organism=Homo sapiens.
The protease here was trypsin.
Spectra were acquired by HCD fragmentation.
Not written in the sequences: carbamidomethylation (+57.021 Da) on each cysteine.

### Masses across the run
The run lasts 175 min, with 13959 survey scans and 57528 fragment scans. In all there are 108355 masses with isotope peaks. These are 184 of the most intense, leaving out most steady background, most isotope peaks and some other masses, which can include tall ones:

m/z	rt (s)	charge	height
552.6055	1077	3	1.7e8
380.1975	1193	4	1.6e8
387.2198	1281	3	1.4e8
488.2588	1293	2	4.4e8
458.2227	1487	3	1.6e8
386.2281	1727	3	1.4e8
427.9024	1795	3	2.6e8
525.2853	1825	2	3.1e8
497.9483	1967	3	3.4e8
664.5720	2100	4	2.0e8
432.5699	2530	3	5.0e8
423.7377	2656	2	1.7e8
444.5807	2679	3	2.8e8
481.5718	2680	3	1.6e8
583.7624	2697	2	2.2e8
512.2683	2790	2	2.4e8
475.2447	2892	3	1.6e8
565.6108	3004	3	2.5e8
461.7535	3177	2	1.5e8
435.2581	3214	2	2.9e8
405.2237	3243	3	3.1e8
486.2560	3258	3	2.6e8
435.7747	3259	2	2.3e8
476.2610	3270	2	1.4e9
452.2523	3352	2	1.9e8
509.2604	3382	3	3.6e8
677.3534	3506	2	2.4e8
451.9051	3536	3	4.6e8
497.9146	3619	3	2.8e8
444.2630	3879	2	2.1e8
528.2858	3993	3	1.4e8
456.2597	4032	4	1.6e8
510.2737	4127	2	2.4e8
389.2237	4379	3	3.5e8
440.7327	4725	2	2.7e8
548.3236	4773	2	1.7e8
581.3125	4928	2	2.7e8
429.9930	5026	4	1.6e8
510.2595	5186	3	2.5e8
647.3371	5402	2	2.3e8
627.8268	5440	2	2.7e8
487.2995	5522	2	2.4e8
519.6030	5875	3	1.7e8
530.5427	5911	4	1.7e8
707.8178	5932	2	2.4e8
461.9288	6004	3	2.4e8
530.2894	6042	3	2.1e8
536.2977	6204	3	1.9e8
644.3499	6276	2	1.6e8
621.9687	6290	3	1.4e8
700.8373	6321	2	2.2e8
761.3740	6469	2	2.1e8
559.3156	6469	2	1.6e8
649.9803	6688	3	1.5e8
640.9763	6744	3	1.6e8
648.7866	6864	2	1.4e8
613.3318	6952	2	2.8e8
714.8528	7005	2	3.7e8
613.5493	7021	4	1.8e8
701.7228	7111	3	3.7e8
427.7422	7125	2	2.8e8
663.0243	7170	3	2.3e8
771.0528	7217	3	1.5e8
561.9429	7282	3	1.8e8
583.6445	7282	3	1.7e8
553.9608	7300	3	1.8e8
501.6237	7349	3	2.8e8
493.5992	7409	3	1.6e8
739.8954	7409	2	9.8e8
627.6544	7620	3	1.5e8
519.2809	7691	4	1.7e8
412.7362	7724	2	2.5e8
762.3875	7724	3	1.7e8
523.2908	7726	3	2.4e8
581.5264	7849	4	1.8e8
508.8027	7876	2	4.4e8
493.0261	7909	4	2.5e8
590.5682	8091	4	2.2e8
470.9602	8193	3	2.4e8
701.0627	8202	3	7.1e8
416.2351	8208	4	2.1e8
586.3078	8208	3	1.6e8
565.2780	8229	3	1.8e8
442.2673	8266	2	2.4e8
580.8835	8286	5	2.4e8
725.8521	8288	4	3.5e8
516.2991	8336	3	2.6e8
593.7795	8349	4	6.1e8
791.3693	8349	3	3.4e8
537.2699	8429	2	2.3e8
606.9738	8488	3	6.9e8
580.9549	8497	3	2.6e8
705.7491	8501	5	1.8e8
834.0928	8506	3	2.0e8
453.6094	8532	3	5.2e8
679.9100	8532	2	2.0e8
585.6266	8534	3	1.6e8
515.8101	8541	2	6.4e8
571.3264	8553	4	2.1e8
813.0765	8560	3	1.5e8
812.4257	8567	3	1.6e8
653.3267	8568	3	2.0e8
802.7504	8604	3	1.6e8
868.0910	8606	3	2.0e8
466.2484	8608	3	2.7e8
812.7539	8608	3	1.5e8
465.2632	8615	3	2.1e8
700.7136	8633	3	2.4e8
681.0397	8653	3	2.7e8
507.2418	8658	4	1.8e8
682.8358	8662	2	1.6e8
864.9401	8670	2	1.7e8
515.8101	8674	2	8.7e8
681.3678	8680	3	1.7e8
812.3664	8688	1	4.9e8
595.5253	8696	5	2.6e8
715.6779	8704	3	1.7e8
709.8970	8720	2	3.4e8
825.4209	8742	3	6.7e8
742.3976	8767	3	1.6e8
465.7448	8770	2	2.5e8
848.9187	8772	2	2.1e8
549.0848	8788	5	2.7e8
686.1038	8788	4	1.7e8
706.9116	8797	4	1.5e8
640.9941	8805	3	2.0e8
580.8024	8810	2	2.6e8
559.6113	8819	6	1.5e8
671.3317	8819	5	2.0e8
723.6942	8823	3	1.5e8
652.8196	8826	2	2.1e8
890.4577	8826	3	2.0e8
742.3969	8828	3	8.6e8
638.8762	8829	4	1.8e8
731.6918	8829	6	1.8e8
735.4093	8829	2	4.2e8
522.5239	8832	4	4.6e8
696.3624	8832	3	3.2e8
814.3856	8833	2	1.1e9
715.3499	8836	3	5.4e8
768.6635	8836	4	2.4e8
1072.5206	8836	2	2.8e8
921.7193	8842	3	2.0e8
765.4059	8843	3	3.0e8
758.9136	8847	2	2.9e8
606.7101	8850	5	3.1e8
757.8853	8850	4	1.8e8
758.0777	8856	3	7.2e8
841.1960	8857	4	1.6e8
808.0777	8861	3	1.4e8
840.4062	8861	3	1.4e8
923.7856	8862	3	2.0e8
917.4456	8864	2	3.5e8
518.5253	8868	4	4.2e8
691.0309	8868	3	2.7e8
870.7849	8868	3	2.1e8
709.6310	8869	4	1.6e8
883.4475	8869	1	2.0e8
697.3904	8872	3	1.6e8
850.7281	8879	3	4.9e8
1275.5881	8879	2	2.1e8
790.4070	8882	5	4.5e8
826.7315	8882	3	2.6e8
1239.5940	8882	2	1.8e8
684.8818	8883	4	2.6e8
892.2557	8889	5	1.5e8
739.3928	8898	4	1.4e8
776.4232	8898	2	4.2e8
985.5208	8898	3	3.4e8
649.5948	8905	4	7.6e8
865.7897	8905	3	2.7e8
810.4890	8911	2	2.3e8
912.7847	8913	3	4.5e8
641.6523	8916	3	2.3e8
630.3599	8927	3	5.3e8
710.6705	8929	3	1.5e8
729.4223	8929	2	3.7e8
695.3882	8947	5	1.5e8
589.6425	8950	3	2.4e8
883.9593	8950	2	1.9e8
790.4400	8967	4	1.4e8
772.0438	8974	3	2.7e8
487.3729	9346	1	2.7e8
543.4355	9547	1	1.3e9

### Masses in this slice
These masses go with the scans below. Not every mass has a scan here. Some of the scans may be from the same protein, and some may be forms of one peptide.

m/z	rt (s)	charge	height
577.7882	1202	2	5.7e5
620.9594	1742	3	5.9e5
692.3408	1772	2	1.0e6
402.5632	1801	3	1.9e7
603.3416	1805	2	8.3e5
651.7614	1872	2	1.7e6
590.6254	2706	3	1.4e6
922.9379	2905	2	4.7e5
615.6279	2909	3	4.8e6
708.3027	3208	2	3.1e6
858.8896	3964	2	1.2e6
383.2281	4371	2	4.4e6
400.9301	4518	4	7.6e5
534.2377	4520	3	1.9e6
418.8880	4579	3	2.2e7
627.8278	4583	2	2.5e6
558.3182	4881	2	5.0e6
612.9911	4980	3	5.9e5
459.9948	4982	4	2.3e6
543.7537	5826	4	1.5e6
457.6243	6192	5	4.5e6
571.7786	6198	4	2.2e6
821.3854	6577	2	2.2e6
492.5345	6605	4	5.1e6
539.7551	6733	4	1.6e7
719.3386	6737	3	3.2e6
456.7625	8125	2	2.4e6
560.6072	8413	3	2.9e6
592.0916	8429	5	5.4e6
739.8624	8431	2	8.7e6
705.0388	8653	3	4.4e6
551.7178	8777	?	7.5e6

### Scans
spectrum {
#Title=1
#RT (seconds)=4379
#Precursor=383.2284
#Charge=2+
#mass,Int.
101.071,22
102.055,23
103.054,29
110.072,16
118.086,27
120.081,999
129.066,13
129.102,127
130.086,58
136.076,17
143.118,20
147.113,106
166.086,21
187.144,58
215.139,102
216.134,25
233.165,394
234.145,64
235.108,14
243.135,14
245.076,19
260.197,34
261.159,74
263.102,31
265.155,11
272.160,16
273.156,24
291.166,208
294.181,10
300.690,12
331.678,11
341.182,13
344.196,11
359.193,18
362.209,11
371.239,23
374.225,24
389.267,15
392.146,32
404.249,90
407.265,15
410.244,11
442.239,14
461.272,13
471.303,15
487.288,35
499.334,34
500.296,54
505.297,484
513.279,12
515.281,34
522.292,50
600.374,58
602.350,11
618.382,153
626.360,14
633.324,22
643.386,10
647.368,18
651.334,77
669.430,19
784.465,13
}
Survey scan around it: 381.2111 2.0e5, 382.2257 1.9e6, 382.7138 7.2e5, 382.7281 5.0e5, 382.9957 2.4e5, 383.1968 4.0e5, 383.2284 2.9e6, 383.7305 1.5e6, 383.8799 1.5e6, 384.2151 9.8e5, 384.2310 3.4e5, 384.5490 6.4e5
Matched peaks: 120.08 immonium F | 129.10 y1-H2O | 130.09 y1-NH3 | 147.11 y1 | 187.14 int(LT-CO) | 215.14 int(LT) | 216.13 y2-H2O | 233.17 a2 | 234.15 y2 | 261.16 b2 | 272.16 int(TLG) | 273.16 y3-H2O | 291.17 y3 | 300.69 y6-H2O^2 | 344.20 b3-H2O | 359.19 int(TLGS) | 362.21 b3 | 374.23 parent-H2O^2 | 404.25 y4 | 487.29 y5-H2O | 505.30 y5 | 600.37 y6-H2O | 618.38 y6
Call: FLTLGSK
Confidence: 0.99
Competing matches: none in contention
From: Band 4.1-like protein 3 (EPB41L3, Q9Y2J2) (or a close relative)

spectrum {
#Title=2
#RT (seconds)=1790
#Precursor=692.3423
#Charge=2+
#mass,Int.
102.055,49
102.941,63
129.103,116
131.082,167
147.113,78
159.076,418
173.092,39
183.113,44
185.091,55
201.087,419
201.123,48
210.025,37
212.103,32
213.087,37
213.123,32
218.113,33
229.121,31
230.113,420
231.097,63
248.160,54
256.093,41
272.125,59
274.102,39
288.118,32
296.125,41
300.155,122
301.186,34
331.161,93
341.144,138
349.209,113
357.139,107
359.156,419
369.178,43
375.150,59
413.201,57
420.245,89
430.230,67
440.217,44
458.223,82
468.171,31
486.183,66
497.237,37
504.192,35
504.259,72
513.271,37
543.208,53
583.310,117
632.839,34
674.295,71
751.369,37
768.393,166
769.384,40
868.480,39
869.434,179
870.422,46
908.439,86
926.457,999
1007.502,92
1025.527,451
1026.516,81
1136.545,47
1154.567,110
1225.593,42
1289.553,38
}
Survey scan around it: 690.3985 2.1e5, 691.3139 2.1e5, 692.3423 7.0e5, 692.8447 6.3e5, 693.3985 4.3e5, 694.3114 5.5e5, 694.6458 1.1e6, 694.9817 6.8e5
Matched peaks: 102.06 immonium E | 129.10 y1-H2O | 131.08 a2 | 147.11 y1 | 159.08 b2 | 173.09 int(AT) | 201.09 int(AE) | 212.10 b3-H2O | 230.11 b3 | 248.16 y2 | 272.13 int(AAE) | 300.16 int(AEV) | 331.16 a4 | 341.14 b4-H2O | 349.21 y3 | 359.16 b4 | 420.25 y4 | 430.23 a5 | 440.22 b5-H2O | 458.22 b5 | 497.24 b6-H2O | 504.26 y10-H2O^2 | 513.27 y10^2 | 583.31 y5 | 751.37 y7-NH3 | 768.39 y7 | 869.43 y8 | 908.44 y9-H2O | 926.46 y9 | 1025.53 y10 | 1154.57 y11 | 1225.59 y12
Call: SAAEVGTGQYATTK
Confidence: 0.99
Competing matches: none in contention
From: a variant or close relative of Band 4.1-like protein 3 (EPB41L3, Q9Y2J2)

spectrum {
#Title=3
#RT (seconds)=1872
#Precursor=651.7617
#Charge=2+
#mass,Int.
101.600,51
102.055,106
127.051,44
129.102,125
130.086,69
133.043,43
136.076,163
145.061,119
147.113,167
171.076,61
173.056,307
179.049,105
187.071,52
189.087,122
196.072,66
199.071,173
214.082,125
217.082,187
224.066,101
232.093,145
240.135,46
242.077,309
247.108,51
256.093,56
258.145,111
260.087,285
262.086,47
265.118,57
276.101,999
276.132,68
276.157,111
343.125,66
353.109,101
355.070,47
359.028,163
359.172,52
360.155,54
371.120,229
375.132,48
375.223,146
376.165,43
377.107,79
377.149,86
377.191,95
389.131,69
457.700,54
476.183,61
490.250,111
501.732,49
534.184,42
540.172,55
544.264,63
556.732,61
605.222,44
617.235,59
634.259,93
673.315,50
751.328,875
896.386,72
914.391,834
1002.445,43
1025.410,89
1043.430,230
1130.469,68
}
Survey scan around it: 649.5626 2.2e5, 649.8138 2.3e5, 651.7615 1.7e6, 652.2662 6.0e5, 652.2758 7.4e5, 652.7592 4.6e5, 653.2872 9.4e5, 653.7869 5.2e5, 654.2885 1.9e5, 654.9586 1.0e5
Matched peaks: 102.06 immonium E | 129.10 y1-H2O | 130.09 y1-NH3 | 133.04 immonium C(cam) | 136.08 immonium Y | 145.06 a2 | 147.11 y1 | 173.06 b2 | 189.09 int(SE-CO) | 199.07 int(SE-H2O) | 217.08 int(SE) | 232.09 a3 | 242.08 b3-H2O | 247.11 int(YT-H2O) | 258.15 y2-H2O | 260.09 b3 | 262.09 int(TC) | 265.12 int(YT) | 276.16 y2 | 371.12 b4-H2O | 375.13 int(CDV) | 375.22 y3 | 376.17 y6^2 | 389.13 b4 | 457.70 y7^2 | 476.18 int(TCDV) | 490.25 y4 | 534.18 b5-H2O | 540.17 int(YTCD) | 556.73 y9-H2O^2 | 751.33 y6 | 896.39 y7-H2O | 914.39 y7 | 1043.43 y8 | 1130.47 y9
Call: DGSEYTCDVEK
Confidence: 0.99
Competing matches: none in contention
From: Band 4.1-like protein 3 (EPB41L3, Q9Y2J2)

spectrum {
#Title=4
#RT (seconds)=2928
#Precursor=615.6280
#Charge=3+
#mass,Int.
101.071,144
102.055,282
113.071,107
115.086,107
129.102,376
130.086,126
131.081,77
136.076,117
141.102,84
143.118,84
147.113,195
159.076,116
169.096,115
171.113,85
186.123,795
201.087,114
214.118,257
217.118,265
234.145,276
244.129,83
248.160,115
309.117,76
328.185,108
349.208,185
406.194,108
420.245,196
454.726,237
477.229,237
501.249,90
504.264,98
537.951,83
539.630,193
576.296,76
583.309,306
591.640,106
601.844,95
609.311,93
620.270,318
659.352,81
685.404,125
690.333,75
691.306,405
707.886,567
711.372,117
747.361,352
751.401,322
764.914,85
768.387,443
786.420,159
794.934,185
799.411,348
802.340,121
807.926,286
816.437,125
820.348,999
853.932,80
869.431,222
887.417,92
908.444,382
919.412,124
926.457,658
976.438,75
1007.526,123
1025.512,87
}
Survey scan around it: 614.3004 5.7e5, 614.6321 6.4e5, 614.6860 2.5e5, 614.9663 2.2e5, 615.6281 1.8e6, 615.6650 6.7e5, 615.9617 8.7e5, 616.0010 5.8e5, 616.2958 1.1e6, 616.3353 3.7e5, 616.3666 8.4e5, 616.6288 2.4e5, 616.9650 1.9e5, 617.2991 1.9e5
Against scan 2, the neutral mass is about 461.19 Da heavier. Recurring here: scan 2's y1, y2, y3, y4, y5, y7, y8 and y9. Moved by the same mass: scan 2's b2 to 620.27 (b6 here), b3 to 691.31 (b7 here), b4 to 820.35 (b8 here), b5 to 919.41 (b9 here).
Matched peaks: 101.07 immonium Q | 102.06 immonium E | 129.10 y1-H2O | 130.09 y1-NH3 | 131.08 int(SA-CO) | 136.08 immonium Y | 147.11 y1 | 159.08 int(SA) | 201.09 int(AE) | 244.13 b2 | 248.16 y2 | 349.21 y3 | 420.25 y4 | 454.73 y9-H2O^2 | 504.26 y10-H2O^2 | 583.31 y5 | 620.27 b6 | 691.31 b7 | 711.37 y6 | 768.39 y7 | 802.34 b8-H2O | 820.35 b8 | 869.43 y8 | 908.44 y9-H2O | 919.41 b9 | 926.46 y9 | 976.44 b10
Call: KDSMSAAEVGTGQYATTK
Confidence: 0.99
Competing matches: none in contention
From: a variant or close relative of Band 4.1-like protein 3 (EPB41L3, Q9Y2J2)

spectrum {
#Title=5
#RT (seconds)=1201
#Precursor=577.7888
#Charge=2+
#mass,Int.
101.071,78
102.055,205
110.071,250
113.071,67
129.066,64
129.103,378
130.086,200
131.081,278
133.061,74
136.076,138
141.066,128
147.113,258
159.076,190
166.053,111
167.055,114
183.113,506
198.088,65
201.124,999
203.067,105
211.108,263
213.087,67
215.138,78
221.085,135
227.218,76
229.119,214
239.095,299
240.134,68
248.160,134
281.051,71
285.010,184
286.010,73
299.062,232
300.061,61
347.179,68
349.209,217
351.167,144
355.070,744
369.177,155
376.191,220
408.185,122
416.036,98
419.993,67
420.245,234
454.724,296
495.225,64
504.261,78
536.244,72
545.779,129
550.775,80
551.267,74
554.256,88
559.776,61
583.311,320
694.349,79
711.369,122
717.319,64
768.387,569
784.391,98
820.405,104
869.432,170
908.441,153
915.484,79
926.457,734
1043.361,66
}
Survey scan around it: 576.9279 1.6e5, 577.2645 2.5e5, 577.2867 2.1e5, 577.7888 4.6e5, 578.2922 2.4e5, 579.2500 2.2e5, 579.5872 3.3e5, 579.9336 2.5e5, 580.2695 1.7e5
Relative to scan 2, this peptide measures about 229.11 Da lighter. The peaks in common include scan 2's y1, y2, y3, y4, y5, y7, y8 and y9. Moved by the same mass: that scan's b5 to 229.12 (b2 here).
Matched peaks: 101.07 immonium Q | 102.06 a1 | 129.10 y1-H2O | 130.09 y1-NH3 | 131.08 int(GT-CO) | 136.08 immonium Y | 141.07 int(GT-H2O) | 147.11 y1 | 159.08 int(GT) | 201.12 a2 | 211.11 b2-H2O | 229.12 b2 | 248.16 y2 | 347.18 y6-H2O^2 | 349.21 y3 | 369.18 b4-H2O | 376.19 y7-NH3^2 | 420.25 y4 | 454.72 y9-H2O^2 | 504.26 y10-H2O^2 | 554.26 b6-H2O | 583.31 y5 | 694.35 y6-NH3 | 711.37 y6 | 717.32 b7-H2O | 768.39 y7 | 869.43 y8 | 908.44 y9-H2O | 926.46 y9
Call: EVGTGQYATTK
Confidence: 0.99
Competing matches: none in contention
From: Band 4.1-like protein 3 (EPB41L3, Q9Y2J2)

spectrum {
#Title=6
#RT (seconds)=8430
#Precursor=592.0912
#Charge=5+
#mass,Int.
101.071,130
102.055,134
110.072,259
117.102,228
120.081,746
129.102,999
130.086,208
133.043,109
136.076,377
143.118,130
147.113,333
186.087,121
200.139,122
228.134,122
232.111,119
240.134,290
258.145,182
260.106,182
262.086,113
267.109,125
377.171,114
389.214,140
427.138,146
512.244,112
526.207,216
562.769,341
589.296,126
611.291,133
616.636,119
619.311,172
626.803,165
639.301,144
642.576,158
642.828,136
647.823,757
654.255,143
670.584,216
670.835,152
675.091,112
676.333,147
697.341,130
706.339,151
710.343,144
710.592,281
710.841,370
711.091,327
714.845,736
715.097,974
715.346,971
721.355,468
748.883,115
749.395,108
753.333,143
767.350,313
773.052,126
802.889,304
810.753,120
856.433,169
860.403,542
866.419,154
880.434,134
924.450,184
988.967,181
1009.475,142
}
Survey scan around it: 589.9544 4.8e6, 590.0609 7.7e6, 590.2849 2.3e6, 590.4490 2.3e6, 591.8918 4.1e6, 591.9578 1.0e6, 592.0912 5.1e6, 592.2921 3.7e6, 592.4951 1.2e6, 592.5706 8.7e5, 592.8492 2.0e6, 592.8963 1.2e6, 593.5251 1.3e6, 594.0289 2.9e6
Matched peaks: 101.07 immonium Q | 102.06 immonium E | 110.07 immonium H | 120.08 immonium F | 129.10 y1-H2O | 130.09 y1-NH3 | 133.04 immonium C(cam) | 136.08 immonium Y | 147.11 y1 | 200.14 int(LN-CO) | 228.13 int(LN) | 232.11 a2 | 258.15 y2-NH3 | 260.11 b2 | 267.11 int(EH) | 377.17 b6^2 | 389.21 y3 | 427.14 int(CEH) | 512.24 y8^2 | 526.21 b4 | 562.77 y9^2 | 589.30 y5 | 616.64 y15^3 | 619.31 y10^2 | 647.82 y11^2 | 676.33 b11^2 | 697.34 y17^3 | 721.36 y12^2 | 753.33 b6 | 773.05 y19^3 | 802.89 y13^2 | 810.75 y20^3 | 856.43 y21^3 | 860.40 y14^2 | 866.42 b7 | 924.45 y15^2 | 988.97 y16^2
Call: VCEHLNLLEKDYFGLTYRDAENQK picked at isotope +1
Confidence: 0.99
Competing matches: none in contention
From: Band 4.1-like protein 3 (EPB41L3, Q9Y2J2)

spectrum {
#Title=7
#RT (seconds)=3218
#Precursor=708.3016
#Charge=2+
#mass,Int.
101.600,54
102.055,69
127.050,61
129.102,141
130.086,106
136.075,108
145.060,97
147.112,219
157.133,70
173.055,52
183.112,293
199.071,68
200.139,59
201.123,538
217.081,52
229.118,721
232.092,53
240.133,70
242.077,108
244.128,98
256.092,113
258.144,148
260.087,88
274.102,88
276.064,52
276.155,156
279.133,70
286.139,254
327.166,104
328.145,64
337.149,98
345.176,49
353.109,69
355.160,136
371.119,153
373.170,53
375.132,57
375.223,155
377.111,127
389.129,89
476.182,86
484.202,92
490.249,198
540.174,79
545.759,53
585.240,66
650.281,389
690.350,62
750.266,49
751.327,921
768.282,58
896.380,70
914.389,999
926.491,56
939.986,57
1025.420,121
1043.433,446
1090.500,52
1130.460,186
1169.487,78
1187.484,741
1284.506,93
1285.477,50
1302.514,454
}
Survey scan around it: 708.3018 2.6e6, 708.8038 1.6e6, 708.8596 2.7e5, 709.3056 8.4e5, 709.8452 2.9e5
Relative to scan 3, the neutral mass is about 113.08 Da heavier. Recurring here: that scan's y1, y2, y3, y4, y6, y7, y8 and y9. Shifted by that mass: scan 3's b2 to 286.14 (b3 here), b3 to 373.17 (b4 here).
Matched peaks: 102.06 immonium E | 127.05 int(GS-H2O) | 129.10 y1-H2O | 130.09 y1-NH3 | 136.08 immonium Y | 145.06 int(GS) | 147.11 y1 | 173.06 int(DG) | 199.07 int(SE-H2O) | 201.12 a2 | 217.08 int(SE) | 229.12 b2 | 242.08 int(DGS-H2O) | 256.09 int(GSE-H2O) | 258.14 a3 | 260.09 int(DGS) | 274.10 int(GSE) | 276.06 int(CD) | 276.16 y2 | 286.14 b3 | 345.18 a4 | 355.16 b4-H2O | 373.17 b4 | 375.13 int(CDV) | 375.22 y3 | 377.11 int(TCD) | 389.13 int(DGSE) | 476.18 int(TCDV) | 484.20 b5-H2O | 490.25 y4 | 540.17 int(YTCD) | 585.24 y10-H2O^2 | 650.28 y5 | 751.33 y6 | 896.38 y7-H2O | 914.39 y7 | 1025.42 y8-H2O | 1043.43 y8 | 1130.46 y9 | 1187.48 y10 | 1284.51 y11-H2O | 1285.48 y11-NH3 | 1302.51 y11
Call: LDGSEYTCDVEK
Confidence: 0.99
Competing matches: none in contention
From: Band 4.1-like protein 3 (EPB41L3, Q9Y2J2)

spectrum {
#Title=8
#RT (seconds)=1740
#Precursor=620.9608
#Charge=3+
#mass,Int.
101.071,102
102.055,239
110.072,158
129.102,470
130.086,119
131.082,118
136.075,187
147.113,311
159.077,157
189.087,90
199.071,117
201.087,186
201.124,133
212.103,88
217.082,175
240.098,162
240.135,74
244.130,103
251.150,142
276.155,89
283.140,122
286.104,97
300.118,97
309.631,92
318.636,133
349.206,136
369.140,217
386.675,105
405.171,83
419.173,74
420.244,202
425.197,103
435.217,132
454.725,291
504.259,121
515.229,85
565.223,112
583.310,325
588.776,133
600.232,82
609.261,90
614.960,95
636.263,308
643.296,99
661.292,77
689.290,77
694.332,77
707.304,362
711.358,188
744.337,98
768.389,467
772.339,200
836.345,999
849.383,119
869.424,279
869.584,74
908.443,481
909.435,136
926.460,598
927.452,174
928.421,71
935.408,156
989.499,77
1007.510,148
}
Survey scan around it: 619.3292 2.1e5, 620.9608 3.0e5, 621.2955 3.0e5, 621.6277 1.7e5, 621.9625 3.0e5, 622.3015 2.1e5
Against scan 4, this peptide measures about 16.00 Da heavier. The peaks in common include scan 4's y1, y3, y4, y5, y6, y7, y8 and y9. Moved by the same mass: that scan's b6 to 636.26, b7 to 707.30, b8 to 836.35, b9 to 935.41.
Matched peaks: 101.07 immonium Q | 102.06 immonium E | 129.10 y1-H2O | 130.09 y1-NH3 | 131.08 int(SA-CO) | 136.08 immonium Y | 147.11 y1 | 159.08 int(SA) | 201.09 int(AE) | 244.13 b2 | 309.63 b6-H2O^2 | 318.64 b6^2 | 349.21 y3 | 420.24 y4 | 435.22 y8^2 | 454.73 y9-H2O^2 | 504.26 y10-H2O^2 | 565.22 b5 | 583.31 y5 | 614.96 parent-H2O^3 | 636.26 b6 | 689.29 b7-H2O | 694.33 y6-NH3 | 707.30 b7 | 711.36 y6 | 768.39 y7 | 836.35 b8 | 849.38 b17-NH3^2 | 869.42 y8 | 908.44 y9-H2O | 909.44 y9-NH3 | 926.46 y9 | 935.41 b9 | 1007.51 y10-H2O
Call: KDSM[+15.9949]SAAEVGTGQYATTK
Confidence: 0.99
Competing matches: none in contention
From: a variant or close relative of Band 4.1-like protein 3 (EPB41L3, Q9Y2J2)

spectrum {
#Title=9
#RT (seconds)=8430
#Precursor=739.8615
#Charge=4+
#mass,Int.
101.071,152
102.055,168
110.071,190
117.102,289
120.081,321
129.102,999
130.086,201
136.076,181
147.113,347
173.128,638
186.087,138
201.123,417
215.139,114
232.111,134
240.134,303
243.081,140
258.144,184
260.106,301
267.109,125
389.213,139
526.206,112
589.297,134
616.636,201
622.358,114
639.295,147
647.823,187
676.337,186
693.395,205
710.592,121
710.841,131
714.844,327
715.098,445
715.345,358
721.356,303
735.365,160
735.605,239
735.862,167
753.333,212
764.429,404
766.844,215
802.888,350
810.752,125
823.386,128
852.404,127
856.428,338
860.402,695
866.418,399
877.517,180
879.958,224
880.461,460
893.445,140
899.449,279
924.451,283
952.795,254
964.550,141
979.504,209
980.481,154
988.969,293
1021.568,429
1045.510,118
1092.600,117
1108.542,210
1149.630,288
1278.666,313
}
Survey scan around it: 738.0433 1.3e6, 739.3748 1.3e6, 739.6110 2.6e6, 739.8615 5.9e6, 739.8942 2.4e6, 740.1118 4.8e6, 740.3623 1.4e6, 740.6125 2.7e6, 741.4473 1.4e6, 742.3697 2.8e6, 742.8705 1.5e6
Matched peaks: 101.07 immonium Q | 102.06 immonium E | 110.07 immonium H | 120.08 immonium F | 129.10 y1-H2O | 130.09 y1-NH3 | 136.08 immonium Y | 147.11 y1 | 215.14 int(LT) | 232.11 a2 | 258.14 y2-NH3 | 260.11 b2 | 267.11 int(EH) | 389.21 y3 | 526.21 b4 | 589.30 y5 | 616.64 y15^3 | 639.30 b5 | 647.82 y11^2 | 676.34 b11^2 | 714.84 y23^4 | 715.10 y23^4 iso1 | 715.35 y23^4 iso2 | 721.36 y12^2 | 753.33 b6 | 802.89 y13^2 | 810.75 y20^3 | 860.40 y14^2 | 866.42 b7 | 899.45 y22^3 | 924.45 y15^2 | 952.80 y23^3 | 979.50 b8 | 988.97 y16^2 | 1045.51 y17^2 | 1108.54 b9
Call: VCEHLNLLEKDYFGLTYRDAENQK picked at isotope +1
Confidence: 0.99
Competing matches: none in contention
From: Band 4.1-like protein 3 (EPB41L3, Q9Y2J2)

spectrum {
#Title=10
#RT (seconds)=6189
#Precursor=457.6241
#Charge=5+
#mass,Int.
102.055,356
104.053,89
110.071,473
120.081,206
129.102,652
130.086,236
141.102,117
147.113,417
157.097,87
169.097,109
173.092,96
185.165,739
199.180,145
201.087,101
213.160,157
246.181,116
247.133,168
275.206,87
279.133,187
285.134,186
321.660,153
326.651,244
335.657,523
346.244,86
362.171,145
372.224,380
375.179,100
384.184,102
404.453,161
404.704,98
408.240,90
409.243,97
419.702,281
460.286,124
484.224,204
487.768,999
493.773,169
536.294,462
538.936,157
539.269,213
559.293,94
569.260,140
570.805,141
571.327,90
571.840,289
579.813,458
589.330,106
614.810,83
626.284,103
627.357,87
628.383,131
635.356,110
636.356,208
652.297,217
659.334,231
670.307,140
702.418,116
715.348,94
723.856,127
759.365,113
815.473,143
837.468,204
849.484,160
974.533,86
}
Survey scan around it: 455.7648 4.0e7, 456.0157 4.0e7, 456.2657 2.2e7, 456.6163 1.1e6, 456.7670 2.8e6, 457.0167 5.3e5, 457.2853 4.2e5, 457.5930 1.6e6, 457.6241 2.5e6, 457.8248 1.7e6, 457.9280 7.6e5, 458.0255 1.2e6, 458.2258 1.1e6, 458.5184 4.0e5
Matched peaks: 102.06 immonium E | 104.05 immonium M | 110.07 immonium H | 120.08 immonium F | 129.10 y1-H2O | 130.09 y1-NH3 | 141.10 int(PA-CO) | 147.11 y1 | 169.10 int(PA) | 173.09 int(AE-CO) | 201.09 int(AE) | 275.21 y2 | 285.13 b5^2 | 326.65 b6-H2O^2 | 335.66 b6^2 | 346.24 y3 | 375.18 b7-H2O^2 | 384.18 b7^2 | 419.70 b8^2 | 460.29 y4 | 484.22 b9^2 | 493.77 y8^2 | 538.94 y14^3 | 539.27 y14^3 iso1 | 559.29 y9^2 | 569.26 b5 | 589.33 y5 | 614.81 y10-H2O^2 | 652.30 b6-H2O | 659.33 y11^2 | 670.31 b6 | 702.42 y6 | 715.35 y12-NH3^2 | 723.86 y12^2 | 849.48 y7
Call: SHRGMTPAEAEMHFLENAKK
Confidence: 0.99
Competing matches: none in contention
From: Band 4.1-like protein 3 (EPB41L3, Q9Y2J2)

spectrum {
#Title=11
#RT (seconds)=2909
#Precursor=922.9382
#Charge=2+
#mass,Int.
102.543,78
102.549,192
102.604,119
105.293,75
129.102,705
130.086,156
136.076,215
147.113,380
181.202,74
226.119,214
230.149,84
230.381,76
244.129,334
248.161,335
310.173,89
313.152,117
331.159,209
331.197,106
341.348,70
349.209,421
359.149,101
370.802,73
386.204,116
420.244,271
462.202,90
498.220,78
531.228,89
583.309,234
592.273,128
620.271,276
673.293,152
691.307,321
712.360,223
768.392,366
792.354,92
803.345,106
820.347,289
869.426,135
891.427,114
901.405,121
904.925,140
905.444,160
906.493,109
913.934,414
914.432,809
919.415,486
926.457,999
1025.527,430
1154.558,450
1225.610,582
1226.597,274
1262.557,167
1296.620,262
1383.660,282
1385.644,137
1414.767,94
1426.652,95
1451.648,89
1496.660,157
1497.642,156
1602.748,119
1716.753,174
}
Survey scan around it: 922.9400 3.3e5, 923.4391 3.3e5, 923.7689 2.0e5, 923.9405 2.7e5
Same neutral mass as scan 4, at another charge and at about the same time. The peaks in common include that scan's y1, y2, y3, y4, y5, y7, y8 and y9.
Matched peaks: 129.10 y1-H2O | 130.09 y1-NH3 | 136.08 immonium Y | 147.11 y1 | 226.12 b2-H2O | 230.15 y2-H2O | 244.13 b2 | 248.16 y2 | 313.15 b3-H2O | 331.16 b3 | 331.20 y3-H2O | 349.21 y3 | 420.24 y4 | 462.20 b4 | 531.23 b5-H2O | 583.31 y5 | 592.27 a6 | 620.27 b6 | 673.29 b7-H2O | 691.31 b7 | 768.39 y7 | 792.35 a8 | 820.35 b8 | 869.43 y8 | 891.43 a9 | 901.41 b9-H2O | 913.93 parent-H2O^2 | 914.43 parent-NH3^2 | 919.42 b9 | 926.46 y9 | 1025.53 y10 | 1154.56 y11 | 1225.61 y12 | 1262.56 b13 | 1296.62 y13 | 1383.66 y14 | 1496.66 b15 | 1716.75 y17
Call: KDSMSAAEVGTGQYATTK
Confidence: 0.99
Competing matches: none in contention
From: a variant or close relative of Band 4.1-like protein 3 (EPB41L3, Q9Y2J2)

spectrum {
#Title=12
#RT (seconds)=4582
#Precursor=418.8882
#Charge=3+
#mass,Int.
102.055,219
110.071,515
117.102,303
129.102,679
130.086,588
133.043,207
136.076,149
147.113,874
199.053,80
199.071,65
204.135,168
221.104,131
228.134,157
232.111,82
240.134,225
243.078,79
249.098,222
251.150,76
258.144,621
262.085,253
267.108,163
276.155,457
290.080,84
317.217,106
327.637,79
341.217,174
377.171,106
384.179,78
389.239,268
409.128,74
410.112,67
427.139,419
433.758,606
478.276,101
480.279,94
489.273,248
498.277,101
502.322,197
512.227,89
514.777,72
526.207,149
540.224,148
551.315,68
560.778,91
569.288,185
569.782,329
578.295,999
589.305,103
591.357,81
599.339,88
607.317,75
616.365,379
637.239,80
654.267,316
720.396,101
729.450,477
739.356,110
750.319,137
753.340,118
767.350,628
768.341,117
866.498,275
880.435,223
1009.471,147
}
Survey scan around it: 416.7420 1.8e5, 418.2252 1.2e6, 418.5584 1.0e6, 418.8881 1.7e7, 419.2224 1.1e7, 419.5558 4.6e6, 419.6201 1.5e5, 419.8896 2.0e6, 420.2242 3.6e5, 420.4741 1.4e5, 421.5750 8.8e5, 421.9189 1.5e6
Matched peaks: 102.06 immonium E | 110.07 immonium H | 129.10 y1-H2O | 130.09 y1-NH3 | 133.04 immonium C(cam) | 147.11 y1 | 228.13 int(LN) | 232.11 a2 | 249.10 int(EH-H2O) | 251.15 int(HL) | 258.14 y2-H2O | 262.09 int(CE-CO) | 267.11 int(EH) | 276.16 y2 | 290.08 int(CE) | 341.22 int(LNL) | 377.17 b6^2 | 389.24 y3 | 409.13 int(CEH-H2O) | 427.14 int(CEH) | 433.76 y7^2 | 478.28 int(HLNL) | 489.27 y8-H2O^2 | 498.28 y8^2 | 502.32 y4 | 526.21 b4 | 540.22 int(CEHL) | 569.29 y9-H2O^2 | 569.78 y9-NH3^2 | 578.30 y9^2 | 599.34 y5-NH3 | 616.37 y5 | 729.45 y6 | 753.34 b6
Call: VCEHLNLLEK
Confidence: 0.99
Competing matches: none in contention
From: Band 4.1-like protein 3 (EPB41L3, Q9Y2J2) (or a close relative)

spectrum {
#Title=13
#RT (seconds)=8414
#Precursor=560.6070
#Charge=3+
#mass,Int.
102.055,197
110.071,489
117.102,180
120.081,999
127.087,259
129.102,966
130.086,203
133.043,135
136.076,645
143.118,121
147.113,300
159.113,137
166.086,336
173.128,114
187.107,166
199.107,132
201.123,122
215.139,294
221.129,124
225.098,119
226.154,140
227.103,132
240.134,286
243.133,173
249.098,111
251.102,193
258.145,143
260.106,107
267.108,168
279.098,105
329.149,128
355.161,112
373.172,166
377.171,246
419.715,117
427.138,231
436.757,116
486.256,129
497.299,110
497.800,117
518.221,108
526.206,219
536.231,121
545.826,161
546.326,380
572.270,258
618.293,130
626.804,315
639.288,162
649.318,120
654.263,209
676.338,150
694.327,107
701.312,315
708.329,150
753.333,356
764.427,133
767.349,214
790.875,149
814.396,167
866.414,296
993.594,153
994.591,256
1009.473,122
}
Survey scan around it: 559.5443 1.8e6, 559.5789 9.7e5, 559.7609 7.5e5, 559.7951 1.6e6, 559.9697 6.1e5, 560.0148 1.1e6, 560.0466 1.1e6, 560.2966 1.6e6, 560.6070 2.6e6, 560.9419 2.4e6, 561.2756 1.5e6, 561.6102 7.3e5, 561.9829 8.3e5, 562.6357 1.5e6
Compared with scan 12, the neutral mass is about 425.16 Da heavier. Recurring here: scan 12's b4, b6 and b6^2. Shifted by that mass, divided by the ion's charge: that scan's y1 to 572.27 (y4 here), y2 to 701.31 (y5 here), y3 to 814.40 (y6 here), y9^2 to 790.88 (y12^2 here).
Matched peaks: 102.06 immonium E | 110.07 immonium H | 120.08 immonium F | 133.04 immonium C(cam) | 136.08 immonium Y | 166.09 y1 | 260.11 b2 | 329.15 y2 | 355.16 int(EKD-H2O) | 373.17 int(EKD) | 377.17 b6^2 | 427.14 int(CEH) | 486.26 int(LEKD) | 526.21 b4 | 536.23 int(EKDY) | 572.27 y4 | 639.29 b5 | 676.34 b11^2 | 701.31 y5 | 753.33 b6 | 790.88 y12^2 | 814.40 y6 | 866.41 b7
Call: VCEHLNLLEKDYF
Confidence: 0.99
Competing matches: none in contention
From: Band 4.1-like protein 3 (EPB41L3, Q9Y2J2) (or a close relative)

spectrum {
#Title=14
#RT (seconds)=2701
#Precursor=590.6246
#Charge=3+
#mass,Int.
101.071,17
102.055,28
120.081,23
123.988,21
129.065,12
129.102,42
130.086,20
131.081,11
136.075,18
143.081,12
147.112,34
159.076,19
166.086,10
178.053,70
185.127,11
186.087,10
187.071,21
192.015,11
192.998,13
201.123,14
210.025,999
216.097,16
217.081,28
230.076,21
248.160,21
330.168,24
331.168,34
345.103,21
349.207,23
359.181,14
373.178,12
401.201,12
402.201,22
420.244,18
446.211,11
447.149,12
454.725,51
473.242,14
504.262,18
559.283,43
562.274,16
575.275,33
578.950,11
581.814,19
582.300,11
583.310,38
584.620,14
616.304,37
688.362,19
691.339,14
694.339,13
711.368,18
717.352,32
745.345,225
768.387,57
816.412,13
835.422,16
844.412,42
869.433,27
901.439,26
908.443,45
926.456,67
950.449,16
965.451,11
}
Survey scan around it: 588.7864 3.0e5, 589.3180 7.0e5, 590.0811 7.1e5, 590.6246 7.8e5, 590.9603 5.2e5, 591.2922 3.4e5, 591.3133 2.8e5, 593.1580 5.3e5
Against scan 5, the neutral mass is about 615.29 Da heavier. Shared peaks include scan 5's y2, y3, y4, y5, y6, y7, y8 and y9. Moved by the same mass: scan 5's b2 to 844.41 (b8 here).
Matched peaks: 101.07 immonium Q | 102.06 immonium E | 129.10 y1-H2O | 130.09 y1-NH3 | 136.08 immonium Y | 147.11 y1 | 216.10 int(GTG) | 248.16 y2 | 331.17 b3 | 349.21 y3 | 373.18 b7^2 | 420.24 y4 | 454.73 y9-H2O^2 | 504.26 y10-H2O^2 | 559.28 b5 | 583.31 y5 | 584.62 parent-H2O^3 | 616.30 b6 | 694.34 y6-NH3 | 711.37 y6 | 717.35 a7 | 745.35 b7 | 768.39 y7 | 844.41 b8 | 869.43 y8 | 901.44 b9 | 908.44 y9-H2O | 926.46 y9
Call: SRSLDGEVGTGQYATTK
Confidence: 0.99
Competing matches: none in contention
From: Band 4.1-like protein 3 (EPB41L3, Q9Y2J2)

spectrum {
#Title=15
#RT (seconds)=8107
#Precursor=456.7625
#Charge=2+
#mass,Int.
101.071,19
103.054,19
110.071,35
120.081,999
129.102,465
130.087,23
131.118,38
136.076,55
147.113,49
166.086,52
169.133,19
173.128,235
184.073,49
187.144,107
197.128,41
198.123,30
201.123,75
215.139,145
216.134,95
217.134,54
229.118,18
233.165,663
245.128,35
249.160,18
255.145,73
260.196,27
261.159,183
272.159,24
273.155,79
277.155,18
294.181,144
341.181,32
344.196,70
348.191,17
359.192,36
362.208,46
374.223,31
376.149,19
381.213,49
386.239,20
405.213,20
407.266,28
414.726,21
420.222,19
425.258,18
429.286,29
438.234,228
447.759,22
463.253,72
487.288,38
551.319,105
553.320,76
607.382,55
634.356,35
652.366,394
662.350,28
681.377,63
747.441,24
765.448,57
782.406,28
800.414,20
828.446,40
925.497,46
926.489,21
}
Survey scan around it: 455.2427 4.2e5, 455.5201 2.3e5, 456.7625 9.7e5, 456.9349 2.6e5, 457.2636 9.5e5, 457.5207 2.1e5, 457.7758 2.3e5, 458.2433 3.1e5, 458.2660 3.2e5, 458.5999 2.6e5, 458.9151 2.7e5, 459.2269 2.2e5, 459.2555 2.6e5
Compared with scan 1, the neutral mass is about 147.07 Da heavier. The peaks in common include scan 1's b2 and b3. Moved by the same mass: that scan's y1 to 294.18 (y2 here), y2 to 381.21 (y3 here), y3 to 438.23 (y4 here), y4 to 551.32 (y5 here), y5 to 652.37 (y6 here).
Matched peaks: 120.08 immonium F | 166.09 y1 | 187.14 int(LT-CO) | 197.13 int(LT-H2O) | 198.12 int(SK-H2O) | 215.14 int(LT) | 216.13 int(SK) | 233.17 a2 | 255.15 int(GSK-H2O) | 261.16 b2 | 272.16 int(TLG) | 273.16 int(GSK) | 277.16 y2-NH3 | 294.18 y2 | 344.20 b3-H2O | 359.19 int(TLGS) | 362.21 b3 | 374.22 b7^2 | 381.21 y3 | 386.24 int(LGSK) | 420.22 y4-H2O | 438.23 y4 | 447.76 parent-H2O^2 | 551.32 y5 | 634.36 y6-H2O | 652.37 y6 | 747.44 b7 | 765.45 y7
Call: FLTLGSKF
Confidence: 0.99
Competing matches: none in contention
From: Band 4.1-like protein 3 (EPB41L3, Q9Y2J2) (or a close relative)

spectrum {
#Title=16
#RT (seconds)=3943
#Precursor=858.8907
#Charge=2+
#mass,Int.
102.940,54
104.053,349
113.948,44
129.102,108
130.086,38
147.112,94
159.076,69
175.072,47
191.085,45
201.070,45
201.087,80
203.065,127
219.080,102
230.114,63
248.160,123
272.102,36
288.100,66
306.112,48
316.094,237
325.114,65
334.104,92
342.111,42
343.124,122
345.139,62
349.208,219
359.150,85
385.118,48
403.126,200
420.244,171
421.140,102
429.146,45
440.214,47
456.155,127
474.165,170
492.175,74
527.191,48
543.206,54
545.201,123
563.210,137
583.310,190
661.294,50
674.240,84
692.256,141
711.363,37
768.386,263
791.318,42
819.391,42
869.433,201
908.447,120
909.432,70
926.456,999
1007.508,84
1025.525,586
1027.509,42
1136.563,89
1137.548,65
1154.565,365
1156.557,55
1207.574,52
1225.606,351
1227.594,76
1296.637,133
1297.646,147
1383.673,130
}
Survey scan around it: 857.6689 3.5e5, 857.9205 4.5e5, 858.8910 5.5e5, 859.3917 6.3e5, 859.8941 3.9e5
Relative to scan 11, the neutral mass is about 128.10 Da lighter. Recurring here: scan 11's y7, y8, y9, y10, y11, y12, y13 and y14. Shifted by that mass: that scan's b3 to 203.07 (b2 here), b4 to 334.10 (b3 here), b6 to 492.18 (b5 here), b7 to 563.21 (b6 here), b8 to 692.26 (b7 here).
Matched peaks: 104.05 immonium M | 129.10 y1-H2O | 130.09 y1-NH3 | 147.11 y1 | 159.08 int(SA) | 175.07 a2 | 191.09 int(SM-CO) | 201.07 int(SM-H2O) | 201.09 int(AE) | 203.07 b2 | 219.08 int(SM) | 230.11 int(SAA) | 248.16 y2 | 306.11 a3 | 316.09 b3-H2O | 334.10 b3 | 349.21 y3 | 403.13 b4-H2O | 420.24 y4 | 421.14 b4 | 474.17 b5-H2O | 492.18 b5 | 545.20 b6-H2O | 563.21 b6 | 583.31 y5 | 674.24 b7-H2O | 692.26 b7 | 711.36 y6 | 768.39 y7 | 791.32 b8 | 869.43 y8 | 908.45 y9-H2O | 909.43 y9-NH3 | 926.46 y9 | 1007.51 y10-H2O | 1025.53 y10 | 1136.56 y11-H2O | 1137.55 y11-NH3 | 1154.57 y11 | 1225.61 y12 | 1296.64 y13 | 1297.65 y13 iso1 | 1383.67 y14
Call: DSMSAAEVGTGQYATTK
Confidence: 0.99
Competing matches: none in contention
From: a variant or close relative of Band 4.1-like protein 3 (EPB41L3, Q9Y2J2)

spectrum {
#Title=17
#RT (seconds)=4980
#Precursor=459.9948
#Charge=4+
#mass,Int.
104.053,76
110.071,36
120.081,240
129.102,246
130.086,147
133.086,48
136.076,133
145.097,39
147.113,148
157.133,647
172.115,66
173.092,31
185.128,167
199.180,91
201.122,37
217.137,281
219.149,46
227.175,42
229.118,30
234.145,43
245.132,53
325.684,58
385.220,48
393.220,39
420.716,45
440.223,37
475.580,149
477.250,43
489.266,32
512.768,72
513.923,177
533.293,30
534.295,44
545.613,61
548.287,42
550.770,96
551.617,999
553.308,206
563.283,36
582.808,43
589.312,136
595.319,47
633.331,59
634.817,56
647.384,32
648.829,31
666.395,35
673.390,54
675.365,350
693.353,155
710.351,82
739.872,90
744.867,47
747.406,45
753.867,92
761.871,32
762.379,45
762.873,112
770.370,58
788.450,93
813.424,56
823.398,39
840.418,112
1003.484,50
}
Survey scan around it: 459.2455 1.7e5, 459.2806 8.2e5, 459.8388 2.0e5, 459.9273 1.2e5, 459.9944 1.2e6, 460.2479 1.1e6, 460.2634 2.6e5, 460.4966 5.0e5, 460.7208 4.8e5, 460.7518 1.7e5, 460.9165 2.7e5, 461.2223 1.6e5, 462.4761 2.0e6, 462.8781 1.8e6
Matched peaks: 120.08 immonium F | 129.10 y1-H2O | 130.09 y1-NH3 | 136.08 immonium Y | 147.11 y1 | 157.13 a2 | 185.13 b2 | 199.18 int(LI-CO) | 201.12 int(ID-CO) | 227.18 int(LI) | 229.12 int(ID) | 234.15 y2 | 385.22 int(IDR) | 420.72 y7^2 | 440.22 int(DRPA) | 475.58 y12^3 | 513.92 y13^3 | 550.77 y9^2 | 551.62 y14^3 | 589.31 y15^3 | 634.82 y11^2 | 666.40 b6 | 693.35 y6 | 761.87 y13-NH3^2 | 762.38 y13-NH3^2 iso1 | 823.40 y7-NH3 | 840.42 y7 | 1003.48 y8
Call: ALIDRPAPYFERSSSK
Confidence: 0.99
Competing matches: none in contention
From: Band 4.1-like protein 3 (EPB41L3, Q9Y2J2)

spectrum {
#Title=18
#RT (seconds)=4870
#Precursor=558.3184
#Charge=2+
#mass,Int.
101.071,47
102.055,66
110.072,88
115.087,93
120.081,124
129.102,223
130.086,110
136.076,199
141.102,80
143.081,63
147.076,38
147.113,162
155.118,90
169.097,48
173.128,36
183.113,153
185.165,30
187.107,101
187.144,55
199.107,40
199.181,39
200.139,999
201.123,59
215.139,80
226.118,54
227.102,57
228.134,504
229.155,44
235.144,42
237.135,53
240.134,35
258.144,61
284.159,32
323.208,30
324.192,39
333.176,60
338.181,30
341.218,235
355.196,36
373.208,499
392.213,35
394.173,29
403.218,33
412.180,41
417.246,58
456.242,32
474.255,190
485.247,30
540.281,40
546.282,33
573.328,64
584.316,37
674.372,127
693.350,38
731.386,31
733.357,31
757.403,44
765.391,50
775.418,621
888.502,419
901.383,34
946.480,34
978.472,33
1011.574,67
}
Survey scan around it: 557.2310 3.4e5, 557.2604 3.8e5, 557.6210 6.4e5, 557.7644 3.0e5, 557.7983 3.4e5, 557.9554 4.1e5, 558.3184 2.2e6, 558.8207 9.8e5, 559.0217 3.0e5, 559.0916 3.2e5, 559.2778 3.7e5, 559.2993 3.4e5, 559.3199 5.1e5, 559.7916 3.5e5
Matched peaks: 102.06 immonium E | 129.10 y1-H2O | 130.09 y1-NH3 | 147.11 y1 | 173.13 int(TV-CO) | 183.11 int(TV-H2O) | 187.14 int(IT-CO) | 199.11 int(TP) | 200.14 a2 | 201.12 int(TV) | 215.14 int(IT) | 227.10 int(PE) | 228.13 b2 | 258.14 y2-H2O | 323.21 b3-H2O | 324.19 b3-NH3 | 341.22 b3 | 355.20 y3-H2O | 373.21 y3 | 403.22 int(TTVT) | 456.24 y4-H2O | 474.26 y4 | 573.33 y5 | 674.37 y6 | 757.40 y7-H2O | 775.42 y7 | 888.50 y8
Call: NLITTVTPEK
Confidence: 0.99
Competing matches: none in contention
From: Band 4.1-like protein 3 (EPB41L3, Q9Y2J2)

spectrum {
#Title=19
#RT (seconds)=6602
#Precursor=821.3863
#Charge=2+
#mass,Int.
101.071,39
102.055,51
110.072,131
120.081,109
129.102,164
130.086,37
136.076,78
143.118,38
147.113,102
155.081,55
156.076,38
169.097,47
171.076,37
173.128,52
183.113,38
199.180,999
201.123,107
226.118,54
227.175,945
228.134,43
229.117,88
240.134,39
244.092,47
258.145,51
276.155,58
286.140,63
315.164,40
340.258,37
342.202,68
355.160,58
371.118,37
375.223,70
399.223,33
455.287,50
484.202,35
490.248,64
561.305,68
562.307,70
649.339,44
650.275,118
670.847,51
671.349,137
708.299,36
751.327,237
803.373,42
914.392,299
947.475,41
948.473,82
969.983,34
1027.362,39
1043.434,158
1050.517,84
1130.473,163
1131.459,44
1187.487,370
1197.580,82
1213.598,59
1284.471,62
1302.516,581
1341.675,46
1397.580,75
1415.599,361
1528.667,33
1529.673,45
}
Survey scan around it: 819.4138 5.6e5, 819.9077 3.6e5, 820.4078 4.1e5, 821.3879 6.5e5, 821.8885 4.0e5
Against scan 7, the neutral mass is about 226.17 Da heavier. Shared peaks include scan 7's y4, y5, y6, y7, y8, y9, y10 and y11. Moved by the same mass: that scan's b2 to 455.29 (b4 here).
Matched peaks: 102.06 immonium E | 129.10 y1-H2O | 130.09 y1-NH3 | 136.08 immonium Y | 147.11 y1 | 199.18 a2 | 201.12 int(LD-CO) | 227.18 b2 | 229.12 int(LD) | 258.15 y2-H2O | 276.16 y2 | 286.14 int(LDG) | 340.26 b3 | 342.20 int(LLD) | 375.22 y3 | 399.22 int(LLDG) | 455.29 b4 | 490.25 y4 | 650.28 y5 | 708.30 y12^2 | 751.33 y6 | 914.39 y7 | 1043.43 y8 | 1130.47 y9 | 1187.49 y10 | 1302.52 y11 | 1397.58 y12-H2O | 1415.60 y12 | 1528.67 y13 | 1529.67 y13 iso1
Call: ILLDGSEYTCDVEK
Confidence: 0.99
Competing matches: none in contention
From: Band 4.1-like protein 3 (EPB41L3, Q9Y2J2)

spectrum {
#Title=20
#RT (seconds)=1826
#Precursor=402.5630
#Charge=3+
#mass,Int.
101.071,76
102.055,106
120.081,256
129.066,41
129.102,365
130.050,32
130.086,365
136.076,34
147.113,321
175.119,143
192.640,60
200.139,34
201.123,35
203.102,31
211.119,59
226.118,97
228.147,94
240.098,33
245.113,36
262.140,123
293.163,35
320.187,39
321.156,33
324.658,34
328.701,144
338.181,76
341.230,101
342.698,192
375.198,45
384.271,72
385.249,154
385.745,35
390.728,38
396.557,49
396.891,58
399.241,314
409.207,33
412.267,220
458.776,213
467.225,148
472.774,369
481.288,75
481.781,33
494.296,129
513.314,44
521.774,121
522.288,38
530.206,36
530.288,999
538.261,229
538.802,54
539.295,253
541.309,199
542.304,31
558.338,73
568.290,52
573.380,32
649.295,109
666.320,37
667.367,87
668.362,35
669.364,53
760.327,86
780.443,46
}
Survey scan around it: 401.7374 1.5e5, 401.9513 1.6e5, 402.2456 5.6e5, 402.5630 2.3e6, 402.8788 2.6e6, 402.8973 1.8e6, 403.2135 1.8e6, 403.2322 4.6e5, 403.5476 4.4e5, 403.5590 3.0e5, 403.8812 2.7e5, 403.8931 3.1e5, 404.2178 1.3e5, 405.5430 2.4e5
Matched peaks: 101.07 immonium Q | 120.08 immonium F | 129.10 y1-H2O | 130.09 y1-NH3 | 147.11 y1 | 245.11 y2-NH3 | 262.14 y2 | 293.16 b5^2 | 342.70 b6^2 | 390.73 b7-NH3^2 | 396.56 parent-H2O^3 | 396.89 parent-NH3^3 | 399.24 b7^2 | 409.21 y3 | 472.77 b8^2 | 521.77 b9-NH3^2 | 522.29 y4 | 530.29 b9^2 | 568.29 b5-NH3 | 667.37 b6-NH3 | 780.44 b7-NH3
Call: RSRGQVLFDK
Confidence: 0.99
Competing matches: none in contention
From: Band 4.1-like protein 3 (EPB41L3, Q9Y2J2)

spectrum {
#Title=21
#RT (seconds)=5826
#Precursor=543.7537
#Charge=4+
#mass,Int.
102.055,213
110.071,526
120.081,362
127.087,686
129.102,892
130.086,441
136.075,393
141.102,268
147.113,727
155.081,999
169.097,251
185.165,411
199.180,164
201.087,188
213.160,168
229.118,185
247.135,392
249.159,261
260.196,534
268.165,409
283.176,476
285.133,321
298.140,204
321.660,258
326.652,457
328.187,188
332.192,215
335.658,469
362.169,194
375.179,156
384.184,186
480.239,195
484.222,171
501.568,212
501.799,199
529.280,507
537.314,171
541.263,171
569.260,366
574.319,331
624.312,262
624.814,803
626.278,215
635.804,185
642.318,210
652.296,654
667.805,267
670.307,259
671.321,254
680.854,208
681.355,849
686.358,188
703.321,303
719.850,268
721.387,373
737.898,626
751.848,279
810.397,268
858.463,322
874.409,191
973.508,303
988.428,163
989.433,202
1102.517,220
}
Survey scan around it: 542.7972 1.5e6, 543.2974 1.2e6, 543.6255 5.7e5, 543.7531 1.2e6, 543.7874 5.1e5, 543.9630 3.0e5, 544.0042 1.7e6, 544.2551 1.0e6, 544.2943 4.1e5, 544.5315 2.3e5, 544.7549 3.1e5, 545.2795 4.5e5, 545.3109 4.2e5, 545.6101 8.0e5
Compared with scan 10, the neutral mass is about 112.10 Da lighter. The peaks in common include that scan's b5, b5^2, b6, b6^2, b7^2, b9^2 and y1. Shifted by that mass, divided by the ion's charge: scan 10's y12^2 to 667.81 (y11^2 here), y14^3 to 501.57 (y13^3 here).
Matched peaks: 102.06 immonium E | 110.07 immonium H | 120.08 immonium F | 129.10 y1-H2O | 130.09 y1-NH3 | 147.11 y1 | 285.13 b5^2 | 298.14 int(PAE) | 326.65 b6-H2O^2 | 332.19 y3 | 335.66 b6^2 | 375.18 b7-H2O^2 | 384.18 b7^2 | 484.22 b9^2 | 501.57 y13^3 | 541.26 a5 | 569.26 b5 | 574.32 y5 | 635.80 y11-CH4SO^2 | 667.81 y11^2 | 670.31 b6 | 671.32 y12-CH4SO^2 | 703.32 y12^2 | 719.85 y13-CH4SO^2 | 721.39 y6 | 751.85 y13^2
Call: SHRGMTPAEAEM[+15.9949]HFLENAK
Confidence: 0.99
Competing matches: none in contention
From: Band 4.1-like protein 3 (EPB41L3, Q9Y2J2)

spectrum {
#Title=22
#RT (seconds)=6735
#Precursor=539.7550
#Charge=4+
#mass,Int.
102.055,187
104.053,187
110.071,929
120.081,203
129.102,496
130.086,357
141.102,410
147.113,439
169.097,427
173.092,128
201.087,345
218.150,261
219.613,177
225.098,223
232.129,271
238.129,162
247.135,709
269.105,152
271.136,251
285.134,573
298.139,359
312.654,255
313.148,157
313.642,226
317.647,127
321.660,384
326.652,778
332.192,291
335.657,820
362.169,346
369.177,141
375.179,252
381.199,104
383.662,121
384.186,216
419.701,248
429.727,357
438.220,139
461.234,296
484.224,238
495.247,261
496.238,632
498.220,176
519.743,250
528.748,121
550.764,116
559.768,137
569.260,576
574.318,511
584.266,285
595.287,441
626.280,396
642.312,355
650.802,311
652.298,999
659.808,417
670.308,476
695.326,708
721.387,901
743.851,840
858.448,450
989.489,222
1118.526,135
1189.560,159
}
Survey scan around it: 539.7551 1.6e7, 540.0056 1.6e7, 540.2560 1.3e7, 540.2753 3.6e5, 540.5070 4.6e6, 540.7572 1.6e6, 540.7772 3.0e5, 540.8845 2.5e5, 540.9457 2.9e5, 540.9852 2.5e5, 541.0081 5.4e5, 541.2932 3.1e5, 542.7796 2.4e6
Relative to scan 21, the neutral mass is about 15.99 Da lighter. Shared peaks include that scan's b6, b6^2, b7^2, b9^2, y1, y3, y5 and y6. Shifted by that mass, divided by the ion's charge: that scan's y11^2 to 659.81, y12^2 to 695.33, y13^2 to 743.85, y13^3 to 496.24.
Matched peaks: 102.06 immonium E | 104.05 immonium M | 110.07 immonium H | 120.08 immonium F | 129.10 y1-H2O | 130.09 y1-NH3 | 141.10 int(PA-CO) | 147.11 y1 | 169.10 int(PA) | 173.09 int(AE-CO) | 201.09 int(AE) | 218.15 y2 | 219.61 b4^2 | 225.10 b2 | 269.11 int(MH) | 285.13 b5^2 | 298.14 int(PAE) | 326.65 b6-H2O^2 | 332.19 y3 | 335.66 b6^2 | 369.18 int(PAEA) | 375.18 b7-H2O^2 | 381.20 b3 | 384.19 b7^2 | 419.70 b8^2 | 429.73 y7^2 | 438.22 b4 | 461.23 y4 | 484.22 b9^2 | 495.25 y8^2 | 496.24 y13^3 | 498.22 int(PAEAE) | 519.74 b10^2 | 550.76 y9-H2O^2 | 559.77 y9^2 | 569.26 b5 | 574.32 y5 | 584.27 b11^2 | 595.29 y10^2 | 642.31 a6 | 650.80 y11-H2O^2 | 652.30 b6-H2O | 659.81 y11^2 | 670.31 b6 | 695.33 y12^2 | 721.39 y6 | 743.85 y13^2 | 858.45 y7 | 989.49 y8 | 1118.53 y9 | 1189.56 y10
Call: SHRGMTPAEAEMHFLENAK
Confidence: 0.99
Competing matches: none in contention
From: Band 4.1-like protein 3 (EPB41L3, Q9Y2J2)

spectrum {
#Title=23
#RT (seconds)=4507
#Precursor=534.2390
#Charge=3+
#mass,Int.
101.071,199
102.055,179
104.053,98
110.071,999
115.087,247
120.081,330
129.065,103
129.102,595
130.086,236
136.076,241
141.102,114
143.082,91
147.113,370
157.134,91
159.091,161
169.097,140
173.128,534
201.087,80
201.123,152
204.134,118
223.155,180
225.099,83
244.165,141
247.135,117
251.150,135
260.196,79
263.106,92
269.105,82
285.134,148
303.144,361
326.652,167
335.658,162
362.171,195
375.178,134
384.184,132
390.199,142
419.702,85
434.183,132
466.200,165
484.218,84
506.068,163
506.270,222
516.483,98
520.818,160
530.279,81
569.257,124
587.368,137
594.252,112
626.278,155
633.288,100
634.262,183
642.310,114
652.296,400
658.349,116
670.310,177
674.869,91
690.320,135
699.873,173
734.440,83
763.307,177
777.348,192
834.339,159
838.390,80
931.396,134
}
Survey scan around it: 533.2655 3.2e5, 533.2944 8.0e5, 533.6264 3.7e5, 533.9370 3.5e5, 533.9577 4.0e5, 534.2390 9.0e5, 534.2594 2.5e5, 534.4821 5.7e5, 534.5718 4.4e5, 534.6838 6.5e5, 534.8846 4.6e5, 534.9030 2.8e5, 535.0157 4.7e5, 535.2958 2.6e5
Against scan 22, the neutral mass is about 555.30 Da lighter. Recurring here: that scan's b2, b5, b5^2, b6, b6^2, b7^2, b8^2 and b9^2. Moved by the same mass, divided by the ion's charge: scan 22's y7 to 303.14 (y2 here), y8 to 434.18 (y3 here), y10 to 634.26 (y5 here), y13^2 to 466.20 (y8^2 here).
Matched peaks: 102.06 immonium E | 104.05 immonium M | 110.07 immonium H | 120.08 immonium F | 225.10 b2 | 285.13 b5^2 | 303.14 y2 | 326.65 b6-H2O^2 | 335.66 b6^2 | 375.18 b7-H2O^2 | 384.18 b7^2 | 419.70 b8^2 | 434.18 y3 | 466.20 y8^2 | 484.22 b9^2 | 569.26 b5 | 634.26 y5 | 642.31 a6 | 652.30 b6-H2O | 670.31 b6 | 763.31 y6 | 834.34 y7 | 838.39 b8 | 931.40 y8
Call: SHRGMTPAEAEMHF
Confidence: 0.99
Competing matches: none in contention
From: Band 4.1-like protein 3 (EPB41L3, Q9Y2J2)

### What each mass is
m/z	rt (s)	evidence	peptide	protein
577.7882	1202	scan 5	EVGTGQYATTK	EPB41L3
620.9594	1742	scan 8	KDSM[+15.9949]SAAEVGTGQYATTK	a variant or close relative of EPB41L3
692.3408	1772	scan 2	SAAEVGTGQYATTK	a variant or close relative of EPB41L3
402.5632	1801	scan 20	RSRGQVLFDK	EPB41L3
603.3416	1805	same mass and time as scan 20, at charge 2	RSRGQVLFDK	EPB41L3
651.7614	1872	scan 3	DGSEYTCDVEK	EPB41L3
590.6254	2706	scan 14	SRSLDGEVGTGQYATTK	EPB41L3
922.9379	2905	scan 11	KDSMSAAEVGTGQYATTK	a variant or close relative of EPB41L3
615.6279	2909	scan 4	KDSMSAAEVGTGQYATTK	a variant or close relative of EPB41L3
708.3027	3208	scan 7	LDGSEYTCDVEK	EPB41L3
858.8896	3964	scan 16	DSMSAAEVGTGQYATTK	a variant or close relative of EPB41L3
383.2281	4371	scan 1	FLTLGSK	EPB41L3 (or a close relative)
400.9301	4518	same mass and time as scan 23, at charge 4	SHRGMTPAEAEMHF	EPB41L3
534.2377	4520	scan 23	SHRGMTPAEAEMHF	EPB41L3
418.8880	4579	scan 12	VCEHLNLLEK	EPB41L3 (or a close relative)
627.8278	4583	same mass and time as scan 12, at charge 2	VCEHLNLLEK	EPB41L3 (or a close relative)
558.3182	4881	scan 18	NLITTVTPEK	EPB41L3
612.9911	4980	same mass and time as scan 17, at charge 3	ALIDRPAPYFERSSSK	EPB41L3
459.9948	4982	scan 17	ALIDRPAPYFERSSSK	EPB41L3
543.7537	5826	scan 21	SHRGMTPAEAEM[+15.9949]HFLENAK	EPB41L3
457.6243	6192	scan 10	SHRGMTPAEAEMHFLENAKK	EPB41L3
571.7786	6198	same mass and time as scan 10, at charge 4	SHRGMTPAEAEMHFLENAKK	EPB41L3
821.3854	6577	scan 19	ILLDGSEYTCDVEK	EPB41L3
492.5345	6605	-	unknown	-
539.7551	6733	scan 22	SHRGMTPAEAEMHFLENAK	EPB41L3
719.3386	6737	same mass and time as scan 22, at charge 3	SHRGMTPAEAEMHFLENAK	EPB41L3
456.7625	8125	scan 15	FLTLGSKF	EPB41L3 (or a close relative)
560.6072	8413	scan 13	VCEHLNLLEKDYF	EPB41L3 (or a close relative)
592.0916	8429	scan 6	VCEHLNLLEKDYFGLTYRDAENQK picked at isotope +1	EPB41L3
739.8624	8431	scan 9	VCEHLNLLEKDYFGLTYRDAENQK picked at isotope +1	EPB41L3
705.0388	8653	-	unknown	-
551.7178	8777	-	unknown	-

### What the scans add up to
- Scans 1, 2, 3, 4, 5, 6, 7, 8, 9, 10, 11, 12, 13, 14, 15, 16, 17, 18, 19, 20, 21, 22 and 23: 19 peptides of Band 4.1-like protein 3 (EPB41L3, Q9Y2J2) or of its close relatives.